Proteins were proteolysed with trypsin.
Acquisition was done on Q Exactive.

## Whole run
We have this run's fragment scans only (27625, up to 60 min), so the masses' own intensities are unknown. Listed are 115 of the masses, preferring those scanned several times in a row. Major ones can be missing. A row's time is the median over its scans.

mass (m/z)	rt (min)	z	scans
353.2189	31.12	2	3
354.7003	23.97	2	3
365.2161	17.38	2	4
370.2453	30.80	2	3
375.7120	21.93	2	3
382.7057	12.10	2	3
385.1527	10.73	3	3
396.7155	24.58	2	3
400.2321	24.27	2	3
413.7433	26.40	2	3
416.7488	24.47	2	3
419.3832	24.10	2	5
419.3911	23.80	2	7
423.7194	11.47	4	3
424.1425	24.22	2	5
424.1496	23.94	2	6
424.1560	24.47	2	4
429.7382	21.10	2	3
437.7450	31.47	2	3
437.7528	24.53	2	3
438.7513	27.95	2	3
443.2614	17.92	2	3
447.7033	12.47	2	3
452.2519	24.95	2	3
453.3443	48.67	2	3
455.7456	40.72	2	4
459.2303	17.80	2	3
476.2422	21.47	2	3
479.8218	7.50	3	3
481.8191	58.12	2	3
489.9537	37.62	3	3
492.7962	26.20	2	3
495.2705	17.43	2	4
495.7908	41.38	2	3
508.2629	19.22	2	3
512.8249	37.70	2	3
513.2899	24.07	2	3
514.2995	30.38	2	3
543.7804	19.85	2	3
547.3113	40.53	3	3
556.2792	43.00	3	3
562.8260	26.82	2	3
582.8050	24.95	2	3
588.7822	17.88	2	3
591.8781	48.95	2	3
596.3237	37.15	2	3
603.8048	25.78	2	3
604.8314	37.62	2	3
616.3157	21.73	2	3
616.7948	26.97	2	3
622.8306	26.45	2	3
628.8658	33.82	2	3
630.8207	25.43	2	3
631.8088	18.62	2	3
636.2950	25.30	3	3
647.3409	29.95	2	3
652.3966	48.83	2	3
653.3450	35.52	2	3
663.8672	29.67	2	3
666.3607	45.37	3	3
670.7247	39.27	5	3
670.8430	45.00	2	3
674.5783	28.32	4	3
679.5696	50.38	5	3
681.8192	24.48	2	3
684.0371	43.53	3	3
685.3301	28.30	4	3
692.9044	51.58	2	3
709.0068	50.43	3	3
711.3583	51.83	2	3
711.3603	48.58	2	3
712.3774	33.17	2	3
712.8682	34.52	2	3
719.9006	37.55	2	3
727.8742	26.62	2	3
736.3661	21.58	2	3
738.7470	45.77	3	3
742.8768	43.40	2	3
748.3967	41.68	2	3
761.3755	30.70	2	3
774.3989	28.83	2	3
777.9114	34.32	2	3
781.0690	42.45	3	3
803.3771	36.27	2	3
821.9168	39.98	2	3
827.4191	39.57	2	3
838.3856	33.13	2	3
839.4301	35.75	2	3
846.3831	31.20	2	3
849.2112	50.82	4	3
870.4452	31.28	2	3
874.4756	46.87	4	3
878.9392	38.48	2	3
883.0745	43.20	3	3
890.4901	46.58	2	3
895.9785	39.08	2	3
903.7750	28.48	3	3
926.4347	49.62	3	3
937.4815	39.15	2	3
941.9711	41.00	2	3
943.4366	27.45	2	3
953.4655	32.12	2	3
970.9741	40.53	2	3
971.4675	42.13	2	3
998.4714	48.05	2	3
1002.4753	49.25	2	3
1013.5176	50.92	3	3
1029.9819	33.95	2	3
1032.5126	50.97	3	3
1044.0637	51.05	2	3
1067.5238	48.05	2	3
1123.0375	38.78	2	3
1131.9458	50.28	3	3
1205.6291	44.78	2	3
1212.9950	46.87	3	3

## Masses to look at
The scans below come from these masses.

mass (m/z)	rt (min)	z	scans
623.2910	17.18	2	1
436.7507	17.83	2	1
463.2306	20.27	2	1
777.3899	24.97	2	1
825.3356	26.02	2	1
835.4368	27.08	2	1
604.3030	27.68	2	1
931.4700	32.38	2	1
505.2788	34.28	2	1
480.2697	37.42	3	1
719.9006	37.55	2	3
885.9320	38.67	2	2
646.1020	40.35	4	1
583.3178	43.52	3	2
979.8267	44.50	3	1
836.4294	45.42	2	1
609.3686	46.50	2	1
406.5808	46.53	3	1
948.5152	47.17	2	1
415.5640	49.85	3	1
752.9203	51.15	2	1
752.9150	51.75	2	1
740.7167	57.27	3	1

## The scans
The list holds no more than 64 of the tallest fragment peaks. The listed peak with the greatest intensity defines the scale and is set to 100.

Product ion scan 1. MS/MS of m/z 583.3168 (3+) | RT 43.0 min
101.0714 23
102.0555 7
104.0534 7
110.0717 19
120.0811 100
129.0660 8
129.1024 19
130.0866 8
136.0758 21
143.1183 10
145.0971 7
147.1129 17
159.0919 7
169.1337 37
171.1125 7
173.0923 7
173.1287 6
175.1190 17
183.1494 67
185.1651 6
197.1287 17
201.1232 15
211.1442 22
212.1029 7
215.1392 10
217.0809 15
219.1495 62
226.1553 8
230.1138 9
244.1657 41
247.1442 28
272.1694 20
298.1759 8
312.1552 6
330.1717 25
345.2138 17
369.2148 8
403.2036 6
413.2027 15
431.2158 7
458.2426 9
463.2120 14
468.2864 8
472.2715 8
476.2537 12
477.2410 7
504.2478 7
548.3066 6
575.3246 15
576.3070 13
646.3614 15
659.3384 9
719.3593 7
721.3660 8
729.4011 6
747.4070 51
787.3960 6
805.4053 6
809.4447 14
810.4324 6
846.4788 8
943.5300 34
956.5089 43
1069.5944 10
Matched peaks:
mz,ion
147.1129,y1
244.1657,y2
345.2138,y3
476.2537,y4
575.3246,y5
646.3614,y6
747.4070,y7
846.4788,y8
943.5300,y9
472.2715,y9²⁺
247.1442,b2
576.3070,b5
805.4053,b7
129.1024,y1-H2O
130.0866,y1-NH3
226.1553,y2-H2O
458.2426,y4-H2O
230.1138,y4-NH3²⁺
729.4011,y7-H2O
659.3384,b6-H2O
787.3960,b7-H2O
219.1495,a2
548.3066,a5
143.1183,internal-AV-CO
145.0971,internal-TA-CO
169.1337,internal-PV-CO
171.1125,internal-AV
173.0923,internal-TA
173.1287,internal-VT-CO
197.1287,internal-PV
201.1232,internal-VT
215.1392,internal-LT
217.0809,internal-TD
298.1759,internal-PVT
369.2148,internal-PVTA
403.2036,internal-TAVM
431.2158,internal-TDLT
101.0714,immonium Q
104.0534,immonium M
120.0811,immonium F
Matches:
* FVTDLTQPVTAVMTPK	99%

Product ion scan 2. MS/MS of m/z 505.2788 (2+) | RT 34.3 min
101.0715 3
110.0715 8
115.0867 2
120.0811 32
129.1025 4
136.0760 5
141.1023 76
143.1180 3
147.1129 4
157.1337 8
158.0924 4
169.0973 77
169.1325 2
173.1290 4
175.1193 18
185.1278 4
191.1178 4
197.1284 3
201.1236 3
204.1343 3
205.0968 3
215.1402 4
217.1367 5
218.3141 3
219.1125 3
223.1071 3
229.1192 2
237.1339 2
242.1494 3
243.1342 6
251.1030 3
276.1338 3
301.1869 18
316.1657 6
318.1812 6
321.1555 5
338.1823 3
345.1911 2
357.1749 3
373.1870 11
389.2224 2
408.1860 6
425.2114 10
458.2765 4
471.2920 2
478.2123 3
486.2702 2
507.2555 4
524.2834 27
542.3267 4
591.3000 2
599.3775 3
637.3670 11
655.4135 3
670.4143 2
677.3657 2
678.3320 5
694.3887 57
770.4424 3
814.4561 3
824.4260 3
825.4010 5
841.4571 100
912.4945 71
Matched peaks:
mz,ion
175.1193,y1
338.1823,y2
425.2114,y3
524.2834,y4
637.3670,y5
694.3887,y6
841.4571,y7
912.4945,y8
169.0973,b2
316.1657,b3
373.1870,b4
486.2702,b5
158.0924,y1-NH3
321.1555,y2-NH3
408.1860,y3-NH3
507.2555,y4-NH3
677.3657,y6-NH3
824.4260,y7-NH3
141.1023,a2
345.1911,a4
458.2765,a5
191.1178,internal-AF-CO
205.0968,internal-FG
219.1125,internal-AF
223.1071,internal-SY-CO
251.1030,internal-SY
276.1338,internal-AFG
318.1812,internal-FGI
120.0811,immonium F
136.0760,immonium Y
Matches:
* PAFGIVSYR	99%

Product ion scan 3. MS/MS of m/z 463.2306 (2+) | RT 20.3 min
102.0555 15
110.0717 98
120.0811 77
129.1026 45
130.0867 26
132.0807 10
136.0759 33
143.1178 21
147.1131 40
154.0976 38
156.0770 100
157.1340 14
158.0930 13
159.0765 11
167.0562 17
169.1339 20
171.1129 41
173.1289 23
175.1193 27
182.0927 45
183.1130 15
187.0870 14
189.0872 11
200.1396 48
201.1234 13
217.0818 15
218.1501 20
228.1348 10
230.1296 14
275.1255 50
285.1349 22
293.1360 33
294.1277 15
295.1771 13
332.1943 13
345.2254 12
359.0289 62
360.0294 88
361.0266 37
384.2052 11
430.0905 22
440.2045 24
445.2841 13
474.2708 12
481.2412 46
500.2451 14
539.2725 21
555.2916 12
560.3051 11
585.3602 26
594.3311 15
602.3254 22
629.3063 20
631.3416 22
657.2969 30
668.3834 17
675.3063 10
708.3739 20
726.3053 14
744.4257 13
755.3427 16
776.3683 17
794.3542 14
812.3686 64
Matched peaks:
mz,ion
156.0770,y1
293.1360,y2
440.2045,y3
539.2725,y4
755.3427,y6
812.3686,y7
171.1129,b2
275.1255,y2-H2O
794.3542,y7-H2O
143.1178,a2
384.2052,internal-VFH
102.0555,immonium E
110.0717,immonium H
120.0811,immonium F
Matches:
* IGSEVFHH	99%

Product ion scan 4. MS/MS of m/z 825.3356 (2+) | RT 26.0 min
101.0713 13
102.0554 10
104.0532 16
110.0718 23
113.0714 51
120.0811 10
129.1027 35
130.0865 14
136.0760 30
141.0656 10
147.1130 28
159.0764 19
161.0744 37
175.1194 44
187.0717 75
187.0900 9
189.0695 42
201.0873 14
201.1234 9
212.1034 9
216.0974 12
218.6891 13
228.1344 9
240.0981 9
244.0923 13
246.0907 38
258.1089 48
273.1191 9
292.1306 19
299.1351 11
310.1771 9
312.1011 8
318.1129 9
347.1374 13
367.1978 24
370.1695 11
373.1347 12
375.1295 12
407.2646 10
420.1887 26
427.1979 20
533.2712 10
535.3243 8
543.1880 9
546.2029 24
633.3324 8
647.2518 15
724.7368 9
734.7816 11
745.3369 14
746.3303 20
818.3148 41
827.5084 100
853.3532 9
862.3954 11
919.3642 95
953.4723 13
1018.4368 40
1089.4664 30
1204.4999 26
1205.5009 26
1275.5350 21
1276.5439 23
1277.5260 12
Matched peaks: -
Matches: no peptide assigned

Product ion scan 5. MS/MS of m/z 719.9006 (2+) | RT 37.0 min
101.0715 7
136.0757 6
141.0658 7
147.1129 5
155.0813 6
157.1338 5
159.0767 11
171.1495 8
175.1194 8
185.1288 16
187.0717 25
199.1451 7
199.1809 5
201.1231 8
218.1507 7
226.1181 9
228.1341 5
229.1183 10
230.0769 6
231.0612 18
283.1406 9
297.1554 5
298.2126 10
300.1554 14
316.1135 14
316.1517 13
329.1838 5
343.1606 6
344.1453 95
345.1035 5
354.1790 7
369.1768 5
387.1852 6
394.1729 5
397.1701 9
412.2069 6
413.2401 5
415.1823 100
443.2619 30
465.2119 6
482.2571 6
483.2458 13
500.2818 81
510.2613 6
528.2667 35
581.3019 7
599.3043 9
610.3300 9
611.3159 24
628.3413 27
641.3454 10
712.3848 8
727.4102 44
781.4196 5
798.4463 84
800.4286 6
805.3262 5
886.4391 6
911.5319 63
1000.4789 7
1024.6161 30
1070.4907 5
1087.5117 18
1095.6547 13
Matched peaks:
mz,ion
147.1129,y1
218.1507,y2
443.2619,y4
500.2818,y5
628.3413,y6
727.4102,y7
798.4463,y8
911.5319,y9
1024.6161,y10
1095.6547,y11
231.0612,b2
344.1453,b3
415.1823,b4
528.2667,b5
641.3454,b6
712.3848,b7
201.1231,y2-NH3
329.1838,y3-NH3
611.3159,y6-NH3
781.4196,y8-NH3
397.1701,b4-H2O
510.2613,b5-H2O
316.1517,a3
387.1852,a4
155.0813,internal-GP
157.1338,internal-LA-CO
185.1288,internal-LA
226.1181,internal-PQ
228.1341,internal-VQ
229.1183,internal-DL
283.1406,internal-QGP
297.1554,internal-PQA
298.2126,internal-LAL
300.1554,internal-DLA
354.1790,internal-GPQA
413.2401,internal-DLAL
101.0715,immonium Q
Matches:
* DDLALIAVQGPQAK	99%

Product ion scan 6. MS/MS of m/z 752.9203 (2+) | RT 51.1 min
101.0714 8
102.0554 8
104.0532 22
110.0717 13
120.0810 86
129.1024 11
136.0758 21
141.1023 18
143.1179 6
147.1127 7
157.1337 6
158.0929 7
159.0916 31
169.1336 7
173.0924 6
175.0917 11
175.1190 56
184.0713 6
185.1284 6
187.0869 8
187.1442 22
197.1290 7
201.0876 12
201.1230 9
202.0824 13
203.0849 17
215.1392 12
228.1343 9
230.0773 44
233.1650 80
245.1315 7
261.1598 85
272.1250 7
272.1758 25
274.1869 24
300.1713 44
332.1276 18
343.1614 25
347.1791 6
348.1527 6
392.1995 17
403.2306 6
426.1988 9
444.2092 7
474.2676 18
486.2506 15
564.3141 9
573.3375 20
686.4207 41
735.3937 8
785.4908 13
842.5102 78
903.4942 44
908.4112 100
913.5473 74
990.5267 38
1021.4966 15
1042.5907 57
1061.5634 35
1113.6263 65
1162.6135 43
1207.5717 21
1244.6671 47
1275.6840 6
Matched peaks:
mz,ion
175.1190,y1
274.1869,y2
403.2306,y3
474.2676,y4
573.3375,y5
686.4207,y6
785.4908,y7
842.5102,y8
913.5473,y9
1042.5907,y10
1113.6263,y11
1244.6671,y12
261.1598,b2
392.1995,b3
158.0929,y1-NH3
233.1650,a2
173.0924,internal-AE-CO
175.0917,internal-MA-CO
201.0876,internal-AE
203.0849,internal-MA
228.1343,internal-AGV
245.1315,internal-LM
272.1250,internal-AEA
332.1276,internal-MAE
102.0554,immonium E
104.0532,immonium M
120.0810,immonium F
Matches:
* FLMAEAGVLVAEVR	90%
Further peaks fit a co-eluting peptide: NDLTASPLELFER/2 at m/z 752.89, with b2 230.0773, b3 343.1614, b4 444.2092, y4 564.3141, y7 903.4942, y8 990.5267, y9 1061.5634, y10 1162.6135

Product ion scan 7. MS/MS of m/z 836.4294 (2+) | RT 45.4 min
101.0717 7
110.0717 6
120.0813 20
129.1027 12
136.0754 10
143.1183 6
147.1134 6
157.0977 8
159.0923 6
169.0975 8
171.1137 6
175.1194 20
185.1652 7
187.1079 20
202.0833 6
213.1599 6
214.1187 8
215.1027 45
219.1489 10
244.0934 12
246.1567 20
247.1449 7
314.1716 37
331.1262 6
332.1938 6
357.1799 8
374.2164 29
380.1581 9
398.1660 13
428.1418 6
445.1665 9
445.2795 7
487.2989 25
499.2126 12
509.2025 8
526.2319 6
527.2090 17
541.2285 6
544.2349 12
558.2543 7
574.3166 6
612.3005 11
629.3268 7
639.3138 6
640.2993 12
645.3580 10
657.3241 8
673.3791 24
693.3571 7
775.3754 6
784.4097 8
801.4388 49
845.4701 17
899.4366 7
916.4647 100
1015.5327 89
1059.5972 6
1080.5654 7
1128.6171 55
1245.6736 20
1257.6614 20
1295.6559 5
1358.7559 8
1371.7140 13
Matched peaks:
mz,ion
175.1194,y1
246.1567,y2
374.2164,y3
487.2989,y4
673.3791,y5
801.4388,y6
916.4647,y7
1015.5327,y8
1128.6171,y9
1257.6614,y10
1371.7140,y11
157.0977,b2
214.1187,b3
544.2349,b6
657.3241,b7
784.4097,y6-NH3
899.4366,y7-NH3
398.1660,b5-NH3
526.2319,b6-H2O
527.2090,b6-NH3
639.3138,b7-H2O
640.2993,b7-NH3
129.1027,a2
629.3268,a7
185.1652,internal-LV-CO
187.1079,internal-VD-CO
202.0833,internal-SN
213.1599,internal-LV
215.1027,internal-VD
244.0934,internal-NE
331.1262,internal-SNE
357.1799,internal-NEL
101.0717,immonium Q
159.0923,immonium W
Matches:
* VGGSNELVDQWLQAR	99%

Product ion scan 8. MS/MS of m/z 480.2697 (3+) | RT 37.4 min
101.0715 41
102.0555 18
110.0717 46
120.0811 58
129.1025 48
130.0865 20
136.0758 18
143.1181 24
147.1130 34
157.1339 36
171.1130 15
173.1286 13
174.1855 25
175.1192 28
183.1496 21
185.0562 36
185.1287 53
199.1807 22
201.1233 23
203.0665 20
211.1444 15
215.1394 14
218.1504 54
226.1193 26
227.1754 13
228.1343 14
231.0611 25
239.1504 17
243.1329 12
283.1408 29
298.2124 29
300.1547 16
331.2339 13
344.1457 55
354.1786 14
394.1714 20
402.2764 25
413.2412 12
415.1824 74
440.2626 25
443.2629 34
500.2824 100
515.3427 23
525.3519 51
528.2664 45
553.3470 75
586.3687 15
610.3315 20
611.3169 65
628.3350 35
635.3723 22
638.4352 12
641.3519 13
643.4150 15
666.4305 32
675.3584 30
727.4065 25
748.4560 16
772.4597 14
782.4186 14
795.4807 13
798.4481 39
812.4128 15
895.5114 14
The same neutral mass as scan 5, in a different charge state and at about the same time. The peaks in common include scan 5's b5, b6, y1, y2, y4, y5, y7 and y8.
Matched peaks:
mz,ion
147.1130,y1
218.1504,y2
443.2629,y4
500.2824,y5
727.4065,y7
798.4481,y8
231.0611,b2
344.1457,b3
415.1824,b4
528.2664,b5
641.3519,b6
129.1025,y1-H2O
130.0865,y1-NH3
201.1233,y2-NH3
611.3169,y6-NH3
203.0665,a2
283.1408,internal-QGP
298.2124,internal-LAL
300.1547,internal-DLA
354.1786,internal-GPQA
413.2412,internal-DLAL
101.0715,immonium Q
Matches:
* DDLALIAVQGPQAK	99%
Further peaks fit a co-eluting peptide: VRPSILEQIAIAK/3 at m/z 479.97, with y3 331.2339, b4 440.2626, b5 553.3470, y6 643.4150, b6 666.4305, y7 772.4597

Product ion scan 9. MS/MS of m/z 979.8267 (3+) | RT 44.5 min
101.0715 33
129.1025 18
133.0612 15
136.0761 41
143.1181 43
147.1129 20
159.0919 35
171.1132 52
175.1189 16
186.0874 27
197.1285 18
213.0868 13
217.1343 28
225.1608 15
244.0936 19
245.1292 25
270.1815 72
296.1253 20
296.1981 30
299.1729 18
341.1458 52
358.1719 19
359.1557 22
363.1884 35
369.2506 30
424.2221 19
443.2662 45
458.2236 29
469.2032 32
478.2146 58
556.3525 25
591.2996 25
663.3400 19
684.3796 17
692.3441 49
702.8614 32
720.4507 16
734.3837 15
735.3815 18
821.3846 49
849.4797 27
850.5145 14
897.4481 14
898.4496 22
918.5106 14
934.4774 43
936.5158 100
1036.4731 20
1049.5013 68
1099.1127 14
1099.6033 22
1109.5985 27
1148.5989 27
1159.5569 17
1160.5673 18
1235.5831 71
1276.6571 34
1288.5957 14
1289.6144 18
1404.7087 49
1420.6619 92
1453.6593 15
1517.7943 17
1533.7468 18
Matched peaks:
mz,ion
147.1129,y1
363.1884,y3
478.2146,y4
591.2996,y5
692.3441,y6
821.3846,y7
934.4774,y8
1049.5013,y9
1235.5831,y10
1420.6619,y12
1533.7468,y13
171.1132,b2
270.1815,b3
369.2506,b4
849.4797,b8
936.5158,b9
1148.5989,b11
1276.6571,b12
1404.7087,b13
702.8614,b13²⁺
1517.7943,b14
129.1025,y1-H2O
1036.4731,y18-NH3²⁺
918.5106,b9-H2O
143.1181,a2
186.0874,internal-GQ
213.0868,internal-PD
244.0936,internal-DQ
299.1729,internal-QIG
341.1458,internal-PDQ
469.2032,internal-PDQQ
101.0715,immonium Q
159.0919,immonium W
Matches:
* GIVVLTHESPDQQIGQWDIETIDSEK	99%

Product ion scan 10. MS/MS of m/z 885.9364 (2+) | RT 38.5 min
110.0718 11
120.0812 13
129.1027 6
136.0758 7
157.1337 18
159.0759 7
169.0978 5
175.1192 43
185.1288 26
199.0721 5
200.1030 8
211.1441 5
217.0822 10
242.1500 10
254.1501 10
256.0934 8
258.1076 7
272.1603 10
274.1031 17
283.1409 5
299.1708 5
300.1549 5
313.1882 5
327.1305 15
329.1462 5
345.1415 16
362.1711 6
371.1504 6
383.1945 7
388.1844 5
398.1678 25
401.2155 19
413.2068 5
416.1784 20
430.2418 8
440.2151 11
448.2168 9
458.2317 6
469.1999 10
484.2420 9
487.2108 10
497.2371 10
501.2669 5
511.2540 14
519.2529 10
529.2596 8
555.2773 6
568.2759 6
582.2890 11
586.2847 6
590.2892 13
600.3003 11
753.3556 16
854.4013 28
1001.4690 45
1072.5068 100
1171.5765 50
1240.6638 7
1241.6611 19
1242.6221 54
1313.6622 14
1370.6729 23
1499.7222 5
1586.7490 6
Matched peaks:
mz,ion
175.1192,y1
448.2168,y4
519.2529,y5
590.2892,y6
753.3556,y7
854.4013,y8
1001.4690,y9
1072.5068,y10
1171.5765,y11
586.2847,y11²⁺
1242.6221,y12
1313.6622,y13
1370.6729,y14
1499.7222,y15
1586.7490,y16
185.1288,b2
272.1603,b3
458.2317,b5
529.2596,b6
600.3003,b7
254.1501,b3-H2O
383.1945,b4-H2O
440.2151,b5-H2O
511.2540,b6-H2O
582.2890,b7-H2O
157.1337,a2
501.2669,a6
159.0759,internal-AS
199.0721,internal-SE-H2O
200.1030,internal-GAA
217.0822,internal-SE
242.1500,internal-AAV
256.0934,internal-SEG-H2O
258.1076,internal-EGA
274.1031,internal-SEG
299.1708,internal-GAAV
313.1882,internal-AAVA
329.1462,internal-EGAA
345.1415,internal-ASEG
120.0812,immonium F
136.0758,immonium Y
Matches:
* LASEGAAVAFTYAASADR	99%

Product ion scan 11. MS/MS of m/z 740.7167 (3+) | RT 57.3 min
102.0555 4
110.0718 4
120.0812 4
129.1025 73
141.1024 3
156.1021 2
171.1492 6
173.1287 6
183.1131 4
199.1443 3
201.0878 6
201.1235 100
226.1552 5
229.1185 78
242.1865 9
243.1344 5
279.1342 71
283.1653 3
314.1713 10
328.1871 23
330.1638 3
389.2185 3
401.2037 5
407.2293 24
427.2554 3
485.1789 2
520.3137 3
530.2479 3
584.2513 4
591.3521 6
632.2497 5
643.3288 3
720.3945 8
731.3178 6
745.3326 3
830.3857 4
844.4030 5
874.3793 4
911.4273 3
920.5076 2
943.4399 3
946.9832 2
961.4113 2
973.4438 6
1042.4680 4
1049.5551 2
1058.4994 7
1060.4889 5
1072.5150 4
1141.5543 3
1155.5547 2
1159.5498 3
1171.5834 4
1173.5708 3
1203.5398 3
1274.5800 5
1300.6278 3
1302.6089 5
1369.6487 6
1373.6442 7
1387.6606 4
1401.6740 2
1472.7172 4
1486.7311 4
Matched peaks:
mz,ion
279.1342,y2
407.2293,y3
520.3137,y4
591.3521,y5
720.3945,y6
920.5076,y8
1049.5551,y9
946.9832,y16²⁺
229.1185,b2
328.1871,b3
427.2554,b4
911.4273,b8
1058.4994,b9
1171.5834,b10
1300.6278,b11
1387.6606,b12
389.2185,y3-H2O
1369.6487,b12-H2O
201.1235,a2
171.1492,internal-VV-CO
199.1443,internal-VV
201.0878,internal-EA
226.1552,internal-KP
242.1865,internal-IK
243.1344,internal-IE
314.1713,internal-VVD
330.1638,internal-IES
401.2037,internal-SLEA
485.1789,internal-DMTH
102.0555,immonium E
110.0718,immonium H
120.0812,immonium F
Matches:
* DLVVDMTHFIESLEAIKPY	99%

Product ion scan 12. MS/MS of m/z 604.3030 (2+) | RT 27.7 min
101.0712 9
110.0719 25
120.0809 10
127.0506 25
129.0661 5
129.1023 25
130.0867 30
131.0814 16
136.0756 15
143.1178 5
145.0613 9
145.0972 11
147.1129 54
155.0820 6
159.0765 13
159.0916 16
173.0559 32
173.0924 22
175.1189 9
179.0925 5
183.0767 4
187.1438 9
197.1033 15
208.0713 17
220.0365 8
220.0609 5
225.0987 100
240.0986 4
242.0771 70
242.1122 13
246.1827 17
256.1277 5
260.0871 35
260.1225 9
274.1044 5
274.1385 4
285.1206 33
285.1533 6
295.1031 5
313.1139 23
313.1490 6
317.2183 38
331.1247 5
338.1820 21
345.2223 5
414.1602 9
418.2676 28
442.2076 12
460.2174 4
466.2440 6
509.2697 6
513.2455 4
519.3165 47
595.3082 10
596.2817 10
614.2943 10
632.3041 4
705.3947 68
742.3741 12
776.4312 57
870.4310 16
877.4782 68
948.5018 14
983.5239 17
Matched peaks:
mz,ion
147.1129,y1
246.1827,y2
317.2183,y3
418.2676,y4
519.3165,y5
705.3947,y6
776.4312,y7
877.4782,y8
173.0559,b2
260.0871,b3
331.1247,b4
129.1023,y1-H2O
130.0867,y1-NH3
466.2440,y9-NH3²⁺
509.2697,y10-H2O²⁺
242.0771,b3-H2O
313.1139,b4-H2O
414.1602,b5-H2O
145.0613,a2
131.0814,internal-SA-CO
145.0972,internal-AT-CO
155.0820,internal-AT-H2O
159.0765,internal-SA
173.0924,internal-AT
242.1122,internal-SAT-H2O
256.1277,internal-TTA-H2O
260.1225,internal-SAT
274.1044,internal-DSA
274.1385,internal-TTA
460.2174,internal-TAWT
159.0916,immonium W
Matches:
* GDSATAWTTAVK	99%
Further peaks fit a co-eluting peptide: SHIQFYDGIK/2 at m/z 604.31, with b2 225.0987, b3 338.1820, y5 595.3082, y6 742.3741, y7 870.4310, y8 983.5239

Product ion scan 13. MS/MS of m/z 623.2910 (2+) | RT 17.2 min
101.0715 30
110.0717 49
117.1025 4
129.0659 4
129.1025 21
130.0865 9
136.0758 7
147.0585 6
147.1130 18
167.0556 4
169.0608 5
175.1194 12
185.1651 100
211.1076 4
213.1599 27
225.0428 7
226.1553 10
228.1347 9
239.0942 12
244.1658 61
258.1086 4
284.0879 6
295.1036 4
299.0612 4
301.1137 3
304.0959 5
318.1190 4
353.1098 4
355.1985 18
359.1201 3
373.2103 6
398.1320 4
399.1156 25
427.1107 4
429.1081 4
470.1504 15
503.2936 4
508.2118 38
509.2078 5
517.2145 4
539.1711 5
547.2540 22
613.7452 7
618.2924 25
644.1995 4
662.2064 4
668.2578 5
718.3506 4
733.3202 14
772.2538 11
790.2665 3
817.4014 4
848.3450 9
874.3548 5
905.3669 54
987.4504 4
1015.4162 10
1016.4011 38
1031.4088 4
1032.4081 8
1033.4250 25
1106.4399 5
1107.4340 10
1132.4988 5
Matched peaks:
mz,ion
147.1130,y1
244.1658,y2
373.2103,y3
547.2540,y4
618.2924,y5
733.3202,y6
848.3450,y7
905.3669,y8
1033.4250,y9
517.2145,y9²⁺
1132.4988,y10
213.1599,b2
129.1025,y1-H2O
130.0865,y1-NH3
226.1553,y2-H2O
355.1985,y3-H2O
1015.4162,y9-H2O
1016.4011,y9-NH3
508.2118,y9-H2O²⁺
185.1651,a2
228.1347,internal-VQ
301.1137,internal-QGD
304.0959,internal-C(+71.04)E
359.1201,internal-GDDA
101.0715,immonium Q
Matches:
* LVQGDDAC(+71.04)EPK	99%

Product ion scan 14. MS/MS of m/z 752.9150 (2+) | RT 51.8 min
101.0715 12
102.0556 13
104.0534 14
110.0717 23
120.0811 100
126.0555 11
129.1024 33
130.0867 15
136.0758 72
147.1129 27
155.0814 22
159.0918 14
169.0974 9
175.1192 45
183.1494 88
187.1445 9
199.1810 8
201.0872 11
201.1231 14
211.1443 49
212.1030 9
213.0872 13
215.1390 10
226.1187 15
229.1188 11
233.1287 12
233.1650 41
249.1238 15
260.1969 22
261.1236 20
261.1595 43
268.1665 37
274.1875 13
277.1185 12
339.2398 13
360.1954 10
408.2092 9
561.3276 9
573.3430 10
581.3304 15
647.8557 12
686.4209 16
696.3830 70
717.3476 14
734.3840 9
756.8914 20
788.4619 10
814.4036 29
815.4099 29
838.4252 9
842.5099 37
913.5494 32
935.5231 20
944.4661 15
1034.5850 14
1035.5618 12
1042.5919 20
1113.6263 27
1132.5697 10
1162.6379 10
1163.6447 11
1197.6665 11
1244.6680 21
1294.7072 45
Same precursor as scan 6. Shared peaks include scan 6's y1, y2, y6, y8, y9, y10, y11 and y12.
Matched peaks:
mz,ion
175.1192,y1
274.1875,y2
686.4209,y6
842.5099,y8
913.5494,y9
1042.5919,y10
1113.6263,y11
1244.6680,y12
261.1595,b2
233.1650,a2
102.0556,immonium E
104.0534,immonium M
120.0811,immonium F
Matches:
* FLMAEAGVLVAEVR	99%
Further peaks fit a co-eluting peptide: LPPYVFNITAELK/2 at m/z 752.93, with y1 147.1129, b2 211.1443, y2 260.1969, y5 561.3276, y8 935.5231, y9 1034.5850, y11 1294.7072

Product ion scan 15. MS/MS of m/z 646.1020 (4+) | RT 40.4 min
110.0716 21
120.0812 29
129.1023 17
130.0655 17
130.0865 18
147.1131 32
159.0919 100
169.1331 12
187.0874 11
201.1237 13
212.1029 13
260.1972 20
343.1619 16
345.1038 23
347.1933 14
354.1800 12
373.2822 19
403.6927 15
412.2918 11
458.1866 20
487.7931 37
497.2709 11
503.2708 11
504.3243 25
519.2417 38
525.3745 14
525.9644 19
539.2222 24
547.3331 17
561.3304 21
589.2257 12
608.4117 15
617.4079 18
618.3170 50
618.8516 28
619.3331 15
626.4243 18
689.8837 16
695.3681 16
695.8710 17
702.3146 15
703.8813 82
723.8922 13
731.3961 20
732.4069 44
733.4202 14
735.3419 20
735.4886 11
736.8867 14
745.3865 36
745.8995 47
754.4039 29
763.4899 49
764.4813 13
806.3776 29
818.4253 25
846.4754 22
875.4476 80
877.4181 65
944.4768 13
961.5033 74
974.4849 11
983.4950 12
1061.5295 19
Matched peaks: -
Matches: no reliable match
Several fragments fit a peptide of similar m/z: AQHSDPVAAWGSIVGDAEK/3 at m/z 646.65, with y1 147.1131, y3 347.1933, y5 519.2417, b5 539.2222, y7 731.3961, b7 735.3419, b8 806.3776, y8 818.4253, y9 875.4476, b9 877.4181, y10 1061.5295

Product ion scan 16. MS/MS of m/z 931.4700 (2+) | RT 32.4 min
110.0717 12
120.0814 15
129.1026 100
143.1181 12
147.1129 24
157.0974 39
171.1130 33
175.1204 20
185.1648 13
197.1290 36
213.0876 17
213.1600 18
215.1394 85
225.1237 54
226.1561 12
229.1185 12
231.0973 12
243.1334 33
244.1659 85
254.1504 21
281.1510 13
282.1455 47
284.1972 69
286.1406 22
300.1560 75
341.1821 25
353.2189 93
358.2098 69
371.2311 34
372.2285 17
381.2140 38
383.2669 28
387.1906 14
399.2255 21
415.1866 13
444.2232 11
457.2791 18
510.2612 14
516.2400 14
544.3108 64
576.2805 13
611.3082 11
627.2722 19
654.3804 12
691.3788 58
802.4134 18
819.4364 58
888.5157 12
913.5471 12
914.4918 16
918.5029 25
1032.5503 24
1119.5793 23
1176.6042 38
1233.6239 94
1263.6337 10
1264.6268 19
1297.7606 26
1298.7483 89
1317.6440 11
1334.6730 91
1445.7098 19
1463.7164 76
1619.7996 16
Matched peaks:
mz,ion
147.1129,y1
244.1659,y2
358.2098,y3
457.2791,y4
544.3108,y5
691.3788,y6
819.4364,y7
918.5029,y8
1032.5503,y9
1119.5793,y10
1176.6042,y11
1233.6239,y12
1334.6730,y13
1463.7164,y14
1619.7996,y16
243.1334,b2
300.1560,b3
399.2255,b4
129.1026,y1-H2O
226.1561,y2-H2O
341.1821,y3-NH3
802.4134,y7-NH3
1317.6440,y13-NH3
1445.7098,y14-H2O
225.1237,b2-H2O
282.1455,b3-H2O
381.2140,b4-H2O
510.2612,b5-H2O
611.3082,b6-H2O
215.1394,a2
371.2311,a4
143.1181,internal-IG-CO
157.0974,internal-GV
171.1130,internal-IG
213.0876,internal-ET-H2O
229.1185,internal-VE
231.0973,internal-ET
286.1406,internal-GVE
387.1906,internal-GVET
120.0814,immonium F
Matches:
* EIGVETGGSNVQFSVNPK	99%

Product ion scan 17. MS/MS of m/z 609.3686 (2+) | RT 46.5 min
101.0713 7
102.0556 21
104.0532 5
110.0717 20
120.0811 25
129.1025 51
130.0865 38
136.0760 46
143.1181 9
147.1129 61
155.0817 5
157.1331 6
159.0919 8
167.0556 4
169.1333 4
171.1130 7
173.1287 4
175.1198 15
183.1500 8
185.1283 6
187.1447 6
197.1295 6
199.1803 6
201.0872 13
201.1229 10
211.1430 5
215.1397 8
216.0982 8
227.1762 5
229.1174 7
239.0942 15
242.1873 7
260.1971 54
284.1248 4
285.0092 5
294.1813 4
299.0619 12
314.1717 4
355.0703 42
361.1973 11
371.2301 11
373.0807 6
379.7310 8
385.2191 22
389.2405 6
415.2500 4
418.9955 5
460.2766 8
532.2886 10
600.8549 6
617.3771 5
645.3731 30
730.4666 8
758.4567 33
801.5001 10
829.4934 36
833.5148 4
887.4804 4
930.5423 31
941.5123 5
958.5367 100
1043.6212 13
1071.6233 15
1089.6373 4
Matched peaks:
mz,ion
147.1129,y1
260.1971,y2
389.2405,y3
460.2766,y4
833.5148,y7
385.2191,b3
532.2886,b4
645.3731,b5
758.4567,b6
379.7310,b6²⁺
829.4934,b7
415.2500,b7²⁺
958.5367,b8
1071.6233,b9
129.1025,y1-H2O
130.0865,y1-NH3
242.1873,y2-H2O
371.2301,y3-H2O
1043.6212,y9-H2O
941.5123,b8-NH3
617.3771,a5
730.4666,a6
801.5001,a7
930.5423,a8
600.8549,precursor-NH3²⁺
157.1331,internal-LA-CO
185.1283,internal-LA
199.1803,internal-LL-CO
201.0872,internal-AE
201.1229,internal-LD-CO
227.1762,internal-LL
229.1174,internal-LD
314.1717,internal-LAE
102.0556,immonium E
120.0811,immonium F
Matches:
* RLDFLLAELK	99%

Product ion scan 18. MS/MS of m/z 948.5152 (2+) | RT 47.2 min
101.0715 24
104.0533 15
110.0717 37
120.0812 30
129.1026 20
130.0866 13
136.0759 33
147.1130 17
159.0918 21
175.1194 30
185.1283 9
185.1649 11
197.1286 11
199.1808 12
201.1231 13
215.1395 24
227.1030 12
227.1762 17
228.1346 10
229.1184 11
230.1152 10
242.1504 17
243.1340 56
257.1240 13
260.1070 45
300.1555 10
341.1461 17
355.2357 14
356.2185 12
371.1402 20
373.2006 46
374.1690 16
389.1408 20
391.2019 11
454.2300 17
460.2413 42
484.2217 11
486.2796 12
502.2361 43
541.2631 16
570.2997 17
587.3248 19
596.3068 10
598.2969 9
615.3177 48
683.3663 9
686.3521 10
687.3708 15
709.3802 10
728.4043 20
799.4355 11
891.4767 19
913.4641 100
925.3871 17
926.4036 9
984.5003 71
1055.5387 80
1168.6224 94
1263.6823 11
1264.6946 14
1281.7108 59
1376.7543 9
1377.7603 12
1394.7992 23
Matched peaks:
mz,ion
147.1130,y1
460.2413,y4
687.3708,y6
913.4641,y8
984.5003,y9
1055.5387,y10
1168.6224,y11
1281.7108,y12
1394.7992,y13
243.1340,b2
502.2361,b4
615.3177,b5
728.4043,b6
129.1026,y1-H2O
130.0866,y1-NH3
1377.7603,y13-NH3
484.2217,b4-H2O
598.2969,b5-NH3
215.1395,a2
587.3248,a5
185.1283,internal-IA
199.1808,internal-LI-CO
201.1231,internal-IS
227.1030,internal-PE
227.1762,internal-LI
228.1346,internal-NI
242.1504,internal-QL
260.1070,internal-MQ
341.1461,internal-PEN
355.2357,internal-QLI
454.2300,internal-PENI
541.2631,internal-PENIS
101.0715,immonium Q
104.0533,immonium M
Matches:
* LEMQLIIAAPENISPEK	99%

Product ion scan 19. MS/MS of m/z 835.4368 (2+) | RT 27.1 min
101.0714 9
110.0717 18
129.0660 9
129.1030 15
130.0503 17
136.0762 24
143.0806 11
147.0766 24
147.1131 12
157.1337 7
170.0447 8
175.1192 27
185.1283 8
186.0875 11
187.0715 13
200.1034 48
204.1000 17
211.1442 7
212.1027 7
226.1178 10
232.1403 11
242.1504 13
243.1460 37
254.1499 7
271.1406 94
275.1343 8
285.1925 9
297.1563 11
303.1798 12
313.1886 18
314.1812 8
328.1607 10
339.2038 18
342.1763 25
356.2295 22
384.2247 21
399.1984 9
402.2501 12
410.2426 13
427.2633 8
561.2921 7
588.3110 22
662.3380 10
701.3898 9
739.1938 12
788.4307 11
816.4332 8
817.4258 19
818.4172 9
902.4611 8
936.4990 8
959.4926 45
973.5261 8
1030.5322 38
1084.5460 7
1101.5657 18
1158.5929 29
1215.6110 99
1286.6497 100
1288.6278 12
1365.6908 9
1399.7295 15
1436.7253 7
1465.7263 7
Matched peaks:
mz,ion
175.1192,y1
232.1403,y2
303.1798,y3
402.2501,y4
588.3110,y6
701.3898,y7
788.4307,y8
902.4611,y9
959.4926,y10
1030.5322,y11
1101.5657,y12
1158.5929,y13
1215.6110,y14
1286.6497,y15
1399.7295,y16
143.0806,b2
200.1034,b3
271.1406,b4
384.2247,b5
1084.5460,y12-NH3
243.1460,a4
356.2295,a5
101.0714,internal-AG-CO
129.0660,internal-AG
157.1337,internal-AI-CO
185.1283,internal-AI
186.0875,internal-AGG
187.0715,internal-GE
242.1504,internal-GAI
313.1886,internal-AGAI
Matches:
* AAGAIAGGAAGNSIGEVAGR	99%

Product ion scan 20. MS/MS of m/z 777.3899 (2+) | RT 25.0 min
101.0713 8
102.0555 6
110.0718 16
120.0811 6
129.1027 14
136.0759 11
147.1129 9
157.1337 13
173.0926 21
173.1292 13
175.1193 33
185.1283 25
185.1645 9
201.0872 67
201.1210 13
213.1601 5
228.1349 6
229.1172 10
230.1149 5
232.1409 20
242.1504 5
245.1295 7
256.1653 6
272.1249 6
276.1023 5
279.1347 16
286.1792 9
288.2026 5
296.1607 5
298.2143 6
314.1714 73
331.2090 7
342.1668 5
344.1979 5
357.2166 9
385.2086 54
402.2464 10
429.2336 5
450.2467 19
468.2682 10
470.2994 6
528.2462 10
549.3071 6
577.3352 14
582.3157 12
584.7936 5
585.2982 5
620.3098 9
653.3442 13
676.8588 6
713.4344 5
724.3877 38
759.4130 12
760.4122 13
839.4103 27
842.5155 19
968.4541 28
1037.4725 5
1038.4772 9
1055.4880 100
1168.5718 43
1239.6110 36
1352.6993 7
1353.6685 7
Matched peaks:
mz,ion
175.1193,y1
232.1409,y2
331.2090,y3
468.2682,y4
582.3157,y5
653.3442,y6
724.3877,y7
839.4103,y8
968.4541,y9
1055.4880,y10
528.2462,y10²⁺
1168.5718,y11
584.7936,y11²⁺
1239.6110,y12
620.3098,y12²⁺
1352.6993,y13
201.0872,b2
314.1714,b3
385.2086,b4
1037.4725,y10-H2O
296.1607,b3-H2O
173.0926,a2
286.1792,a3
357.2166,a4
157.1337,internal-IA-CO
185.1283,internal-IA
298.2143,internal-IAL
102.0555,immonium E
110.0718,immonium H
585.2982,y11²⁺+i
1038.4772,y10-H2O+i
Matches:
* AEIALSEDAANHVGR isolated at M+1	99%

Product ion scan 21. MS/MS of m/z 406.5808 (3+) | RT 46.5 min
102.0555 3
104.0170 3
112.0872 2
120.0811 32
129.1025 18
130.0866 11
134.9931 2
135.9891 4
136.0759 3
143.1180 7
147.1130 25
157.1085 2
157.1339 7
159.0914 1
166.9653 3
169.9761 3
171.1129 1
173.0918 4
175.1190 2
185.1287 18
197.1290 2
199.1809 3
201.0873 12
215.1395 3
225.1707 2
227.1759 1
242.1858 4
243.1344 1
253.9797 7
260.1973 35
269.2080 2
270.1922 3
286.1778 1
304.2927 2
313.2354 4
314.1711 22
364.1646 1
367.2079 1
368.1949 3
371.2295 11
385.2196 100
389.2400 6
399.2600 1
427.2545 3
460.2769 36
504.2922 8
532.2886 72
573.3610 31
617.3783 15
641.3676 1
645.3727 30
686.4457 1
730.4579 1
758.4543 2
The same neutral mass as scan 17, at another charge and at about the same time. Shared peaks include that scan's b3, b4, b5, b6, y1, y2, y3 and y4.
Matched peaks:
mz,ion
147.1130,y1
260.1973,y2
389.2400,y3
460.2769,y4
573.3610,y5
686.4457,y6
270.1922,b2
385.2196,b3
532.2886,b4
645.3727,b5
758.4543,b6
129.1025,y1-H2O
130.0866,y1-NH3
242.1858,y2-H2O
371.2295,y3-H2O
367.2079,b3-H2O
368.1949,b3-NH3
504.2922,a4
617.3783,a5
730.4579,a6
157.1339,internal-LA-CO
173.0918,internal-AE-CO
185.1287,internal-LA
199.1809,internal-LL-CO
201.0873,internal-AE
215.1395,internal-EL-CO
227.1759,internal-LL
243.1344,internal-EL
314.1711,internal-LAE
427.2545,internal-LLAE
102.0555,immonium E
112.0872,immonium R-NH3
120.0811,immonium F
Matches:
* RLDFLLAELK	99%

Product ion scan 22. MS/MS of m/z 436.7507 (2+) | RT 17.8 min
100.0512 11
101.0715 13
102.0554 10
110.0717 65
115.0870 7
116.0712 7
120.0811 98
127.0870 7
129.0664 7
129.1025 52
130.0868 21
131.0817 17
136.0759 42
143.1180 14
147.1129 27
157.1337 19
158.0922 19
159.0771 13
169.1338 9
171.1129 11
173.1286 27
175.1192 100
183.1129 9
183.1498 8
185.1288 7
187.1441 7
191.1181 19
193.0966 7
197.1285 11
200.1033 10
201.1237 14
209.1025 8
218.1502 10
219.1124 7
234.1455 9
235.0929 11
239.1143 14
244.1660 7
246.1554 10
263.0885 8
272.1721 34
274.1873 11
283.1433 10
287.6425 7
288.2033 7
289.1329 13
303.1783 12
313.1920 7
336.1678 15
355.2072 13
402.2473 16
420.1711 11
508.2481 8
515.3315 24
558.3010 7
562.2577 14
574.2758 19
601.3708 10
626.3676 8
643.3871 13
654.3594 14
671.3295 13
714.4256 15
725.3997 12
Matched peaks:
mz,ion
175.1192,y1
303.1783,y3
402.2473,y4
171.1129,b2
158.0922,y1-NH3
143.1180,a2
Matches:
* AVAAGTVAGR	60%
* none of these	40%

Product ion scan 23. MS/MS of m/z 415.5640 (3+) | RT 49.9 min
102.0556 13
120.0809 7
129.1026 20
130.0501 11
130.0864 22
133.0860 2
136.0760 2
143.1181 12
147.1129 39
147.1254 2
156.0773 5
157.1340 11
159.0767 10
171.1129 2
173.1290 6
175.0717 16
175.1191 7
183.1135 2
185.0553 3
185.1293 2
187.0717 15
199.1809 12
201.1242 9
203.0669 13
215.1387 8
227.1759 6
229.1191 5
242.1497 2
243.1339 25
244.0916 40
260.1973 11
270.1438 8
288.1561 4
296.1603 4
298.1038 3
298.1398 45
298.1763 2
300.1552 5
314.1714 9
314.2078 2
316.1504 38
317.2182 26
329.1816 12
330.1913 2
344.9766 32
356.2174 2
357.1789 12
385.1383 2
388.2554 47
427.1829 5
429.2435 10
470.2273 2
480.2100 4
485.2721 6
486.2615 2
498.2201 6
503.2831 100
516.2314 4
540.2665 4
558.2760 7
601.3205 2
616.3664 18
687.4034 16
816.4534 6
Matched peaks:
mz,ion
147.1129,y1
260.1973,y2
317.2182,y3
388.2554,y4
503.2831,y5
616.3664,y6
687.4034,y7
816.4534,y8
203.0669,b2
316.1504,b3
558.2760,b5
129.1026,y1-H2O
130.0864,y1-NH3
485.2721,y5-H2O
185.0553,b2-H2O
298.1398,b3-H2O
540.2665,b5-H2O
175.0717,a2
288.1561,a3
143.1181,internal-GI-CO
157.1340,internal-AI-CO
159.0767,internal-DA-CO
171.1129,internal-GI
173.1290,internal-SI-CO
183.1135,internal-SI-H2O
185.1293,internal-AI
187.0717,internal-DA
199.1809,internal-IL-CO
201.1242,internal-SI
215.1387,internal-LE-CO
227.1759,internal-IL
229.1191,internal-ID
242.1497,internal-AGI
243.1339,internal-LE
244.0916,internal-DAG
296.1603,internal-LEA-H2O
300.1552,internal-AID
314.1714,internal-LEA
314.2078,internal-SIL
356.2174,internal-ILE
357.1789,internal-IDAG
102.0556,immonium E
Matches:
* DSILEAIDAGIK	99%

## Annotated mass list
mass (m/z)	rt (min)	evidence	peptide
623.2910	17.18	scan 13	LVQGDDAC(+71.04)EPK
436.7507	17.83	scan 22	AVAAGTVAGR (uncertain)
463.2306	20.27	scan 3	IGSEVFHH
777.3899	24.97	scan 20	AEIALSEDAANHVGR isolated at M+1
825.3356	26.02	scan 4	not assigned
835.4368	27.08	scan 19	AAGAIAGGAAGNSIGEVAGR
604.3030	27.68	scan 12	GDSATAWTTAVK
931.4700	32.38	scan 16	EIGVETGGSNVQFSVNPK
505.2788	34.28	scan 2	PAFGIVSYR
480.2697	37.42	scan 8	DDLALIAVQGPQAK
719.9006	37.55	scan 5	DDLALIAVQGPQAK
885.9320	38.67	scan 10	LASEGAAVAFTYAASADR
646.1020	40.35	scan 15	not assigned
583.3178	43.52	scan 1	FVTDLTQPVTAVMTPK
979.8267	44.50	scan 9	GIVVLTHESPDQQIGQWDIETIDSEK
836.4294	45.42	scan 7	VGGSNELVDQWLQAR
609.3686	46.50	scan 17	RLDFLLAELK
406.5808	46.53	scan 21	RLDFLLAELK
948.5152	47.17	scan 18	LEMQLIIAAPENISPEK
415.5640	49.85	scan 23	DSILEAIDAGIK
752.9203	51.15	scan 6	FLMAEAGVLVAEVR
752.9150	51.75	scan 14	FLMAEAGVLVAEVR
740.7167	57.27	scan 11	DLVVDMTHFIESLEAIKPY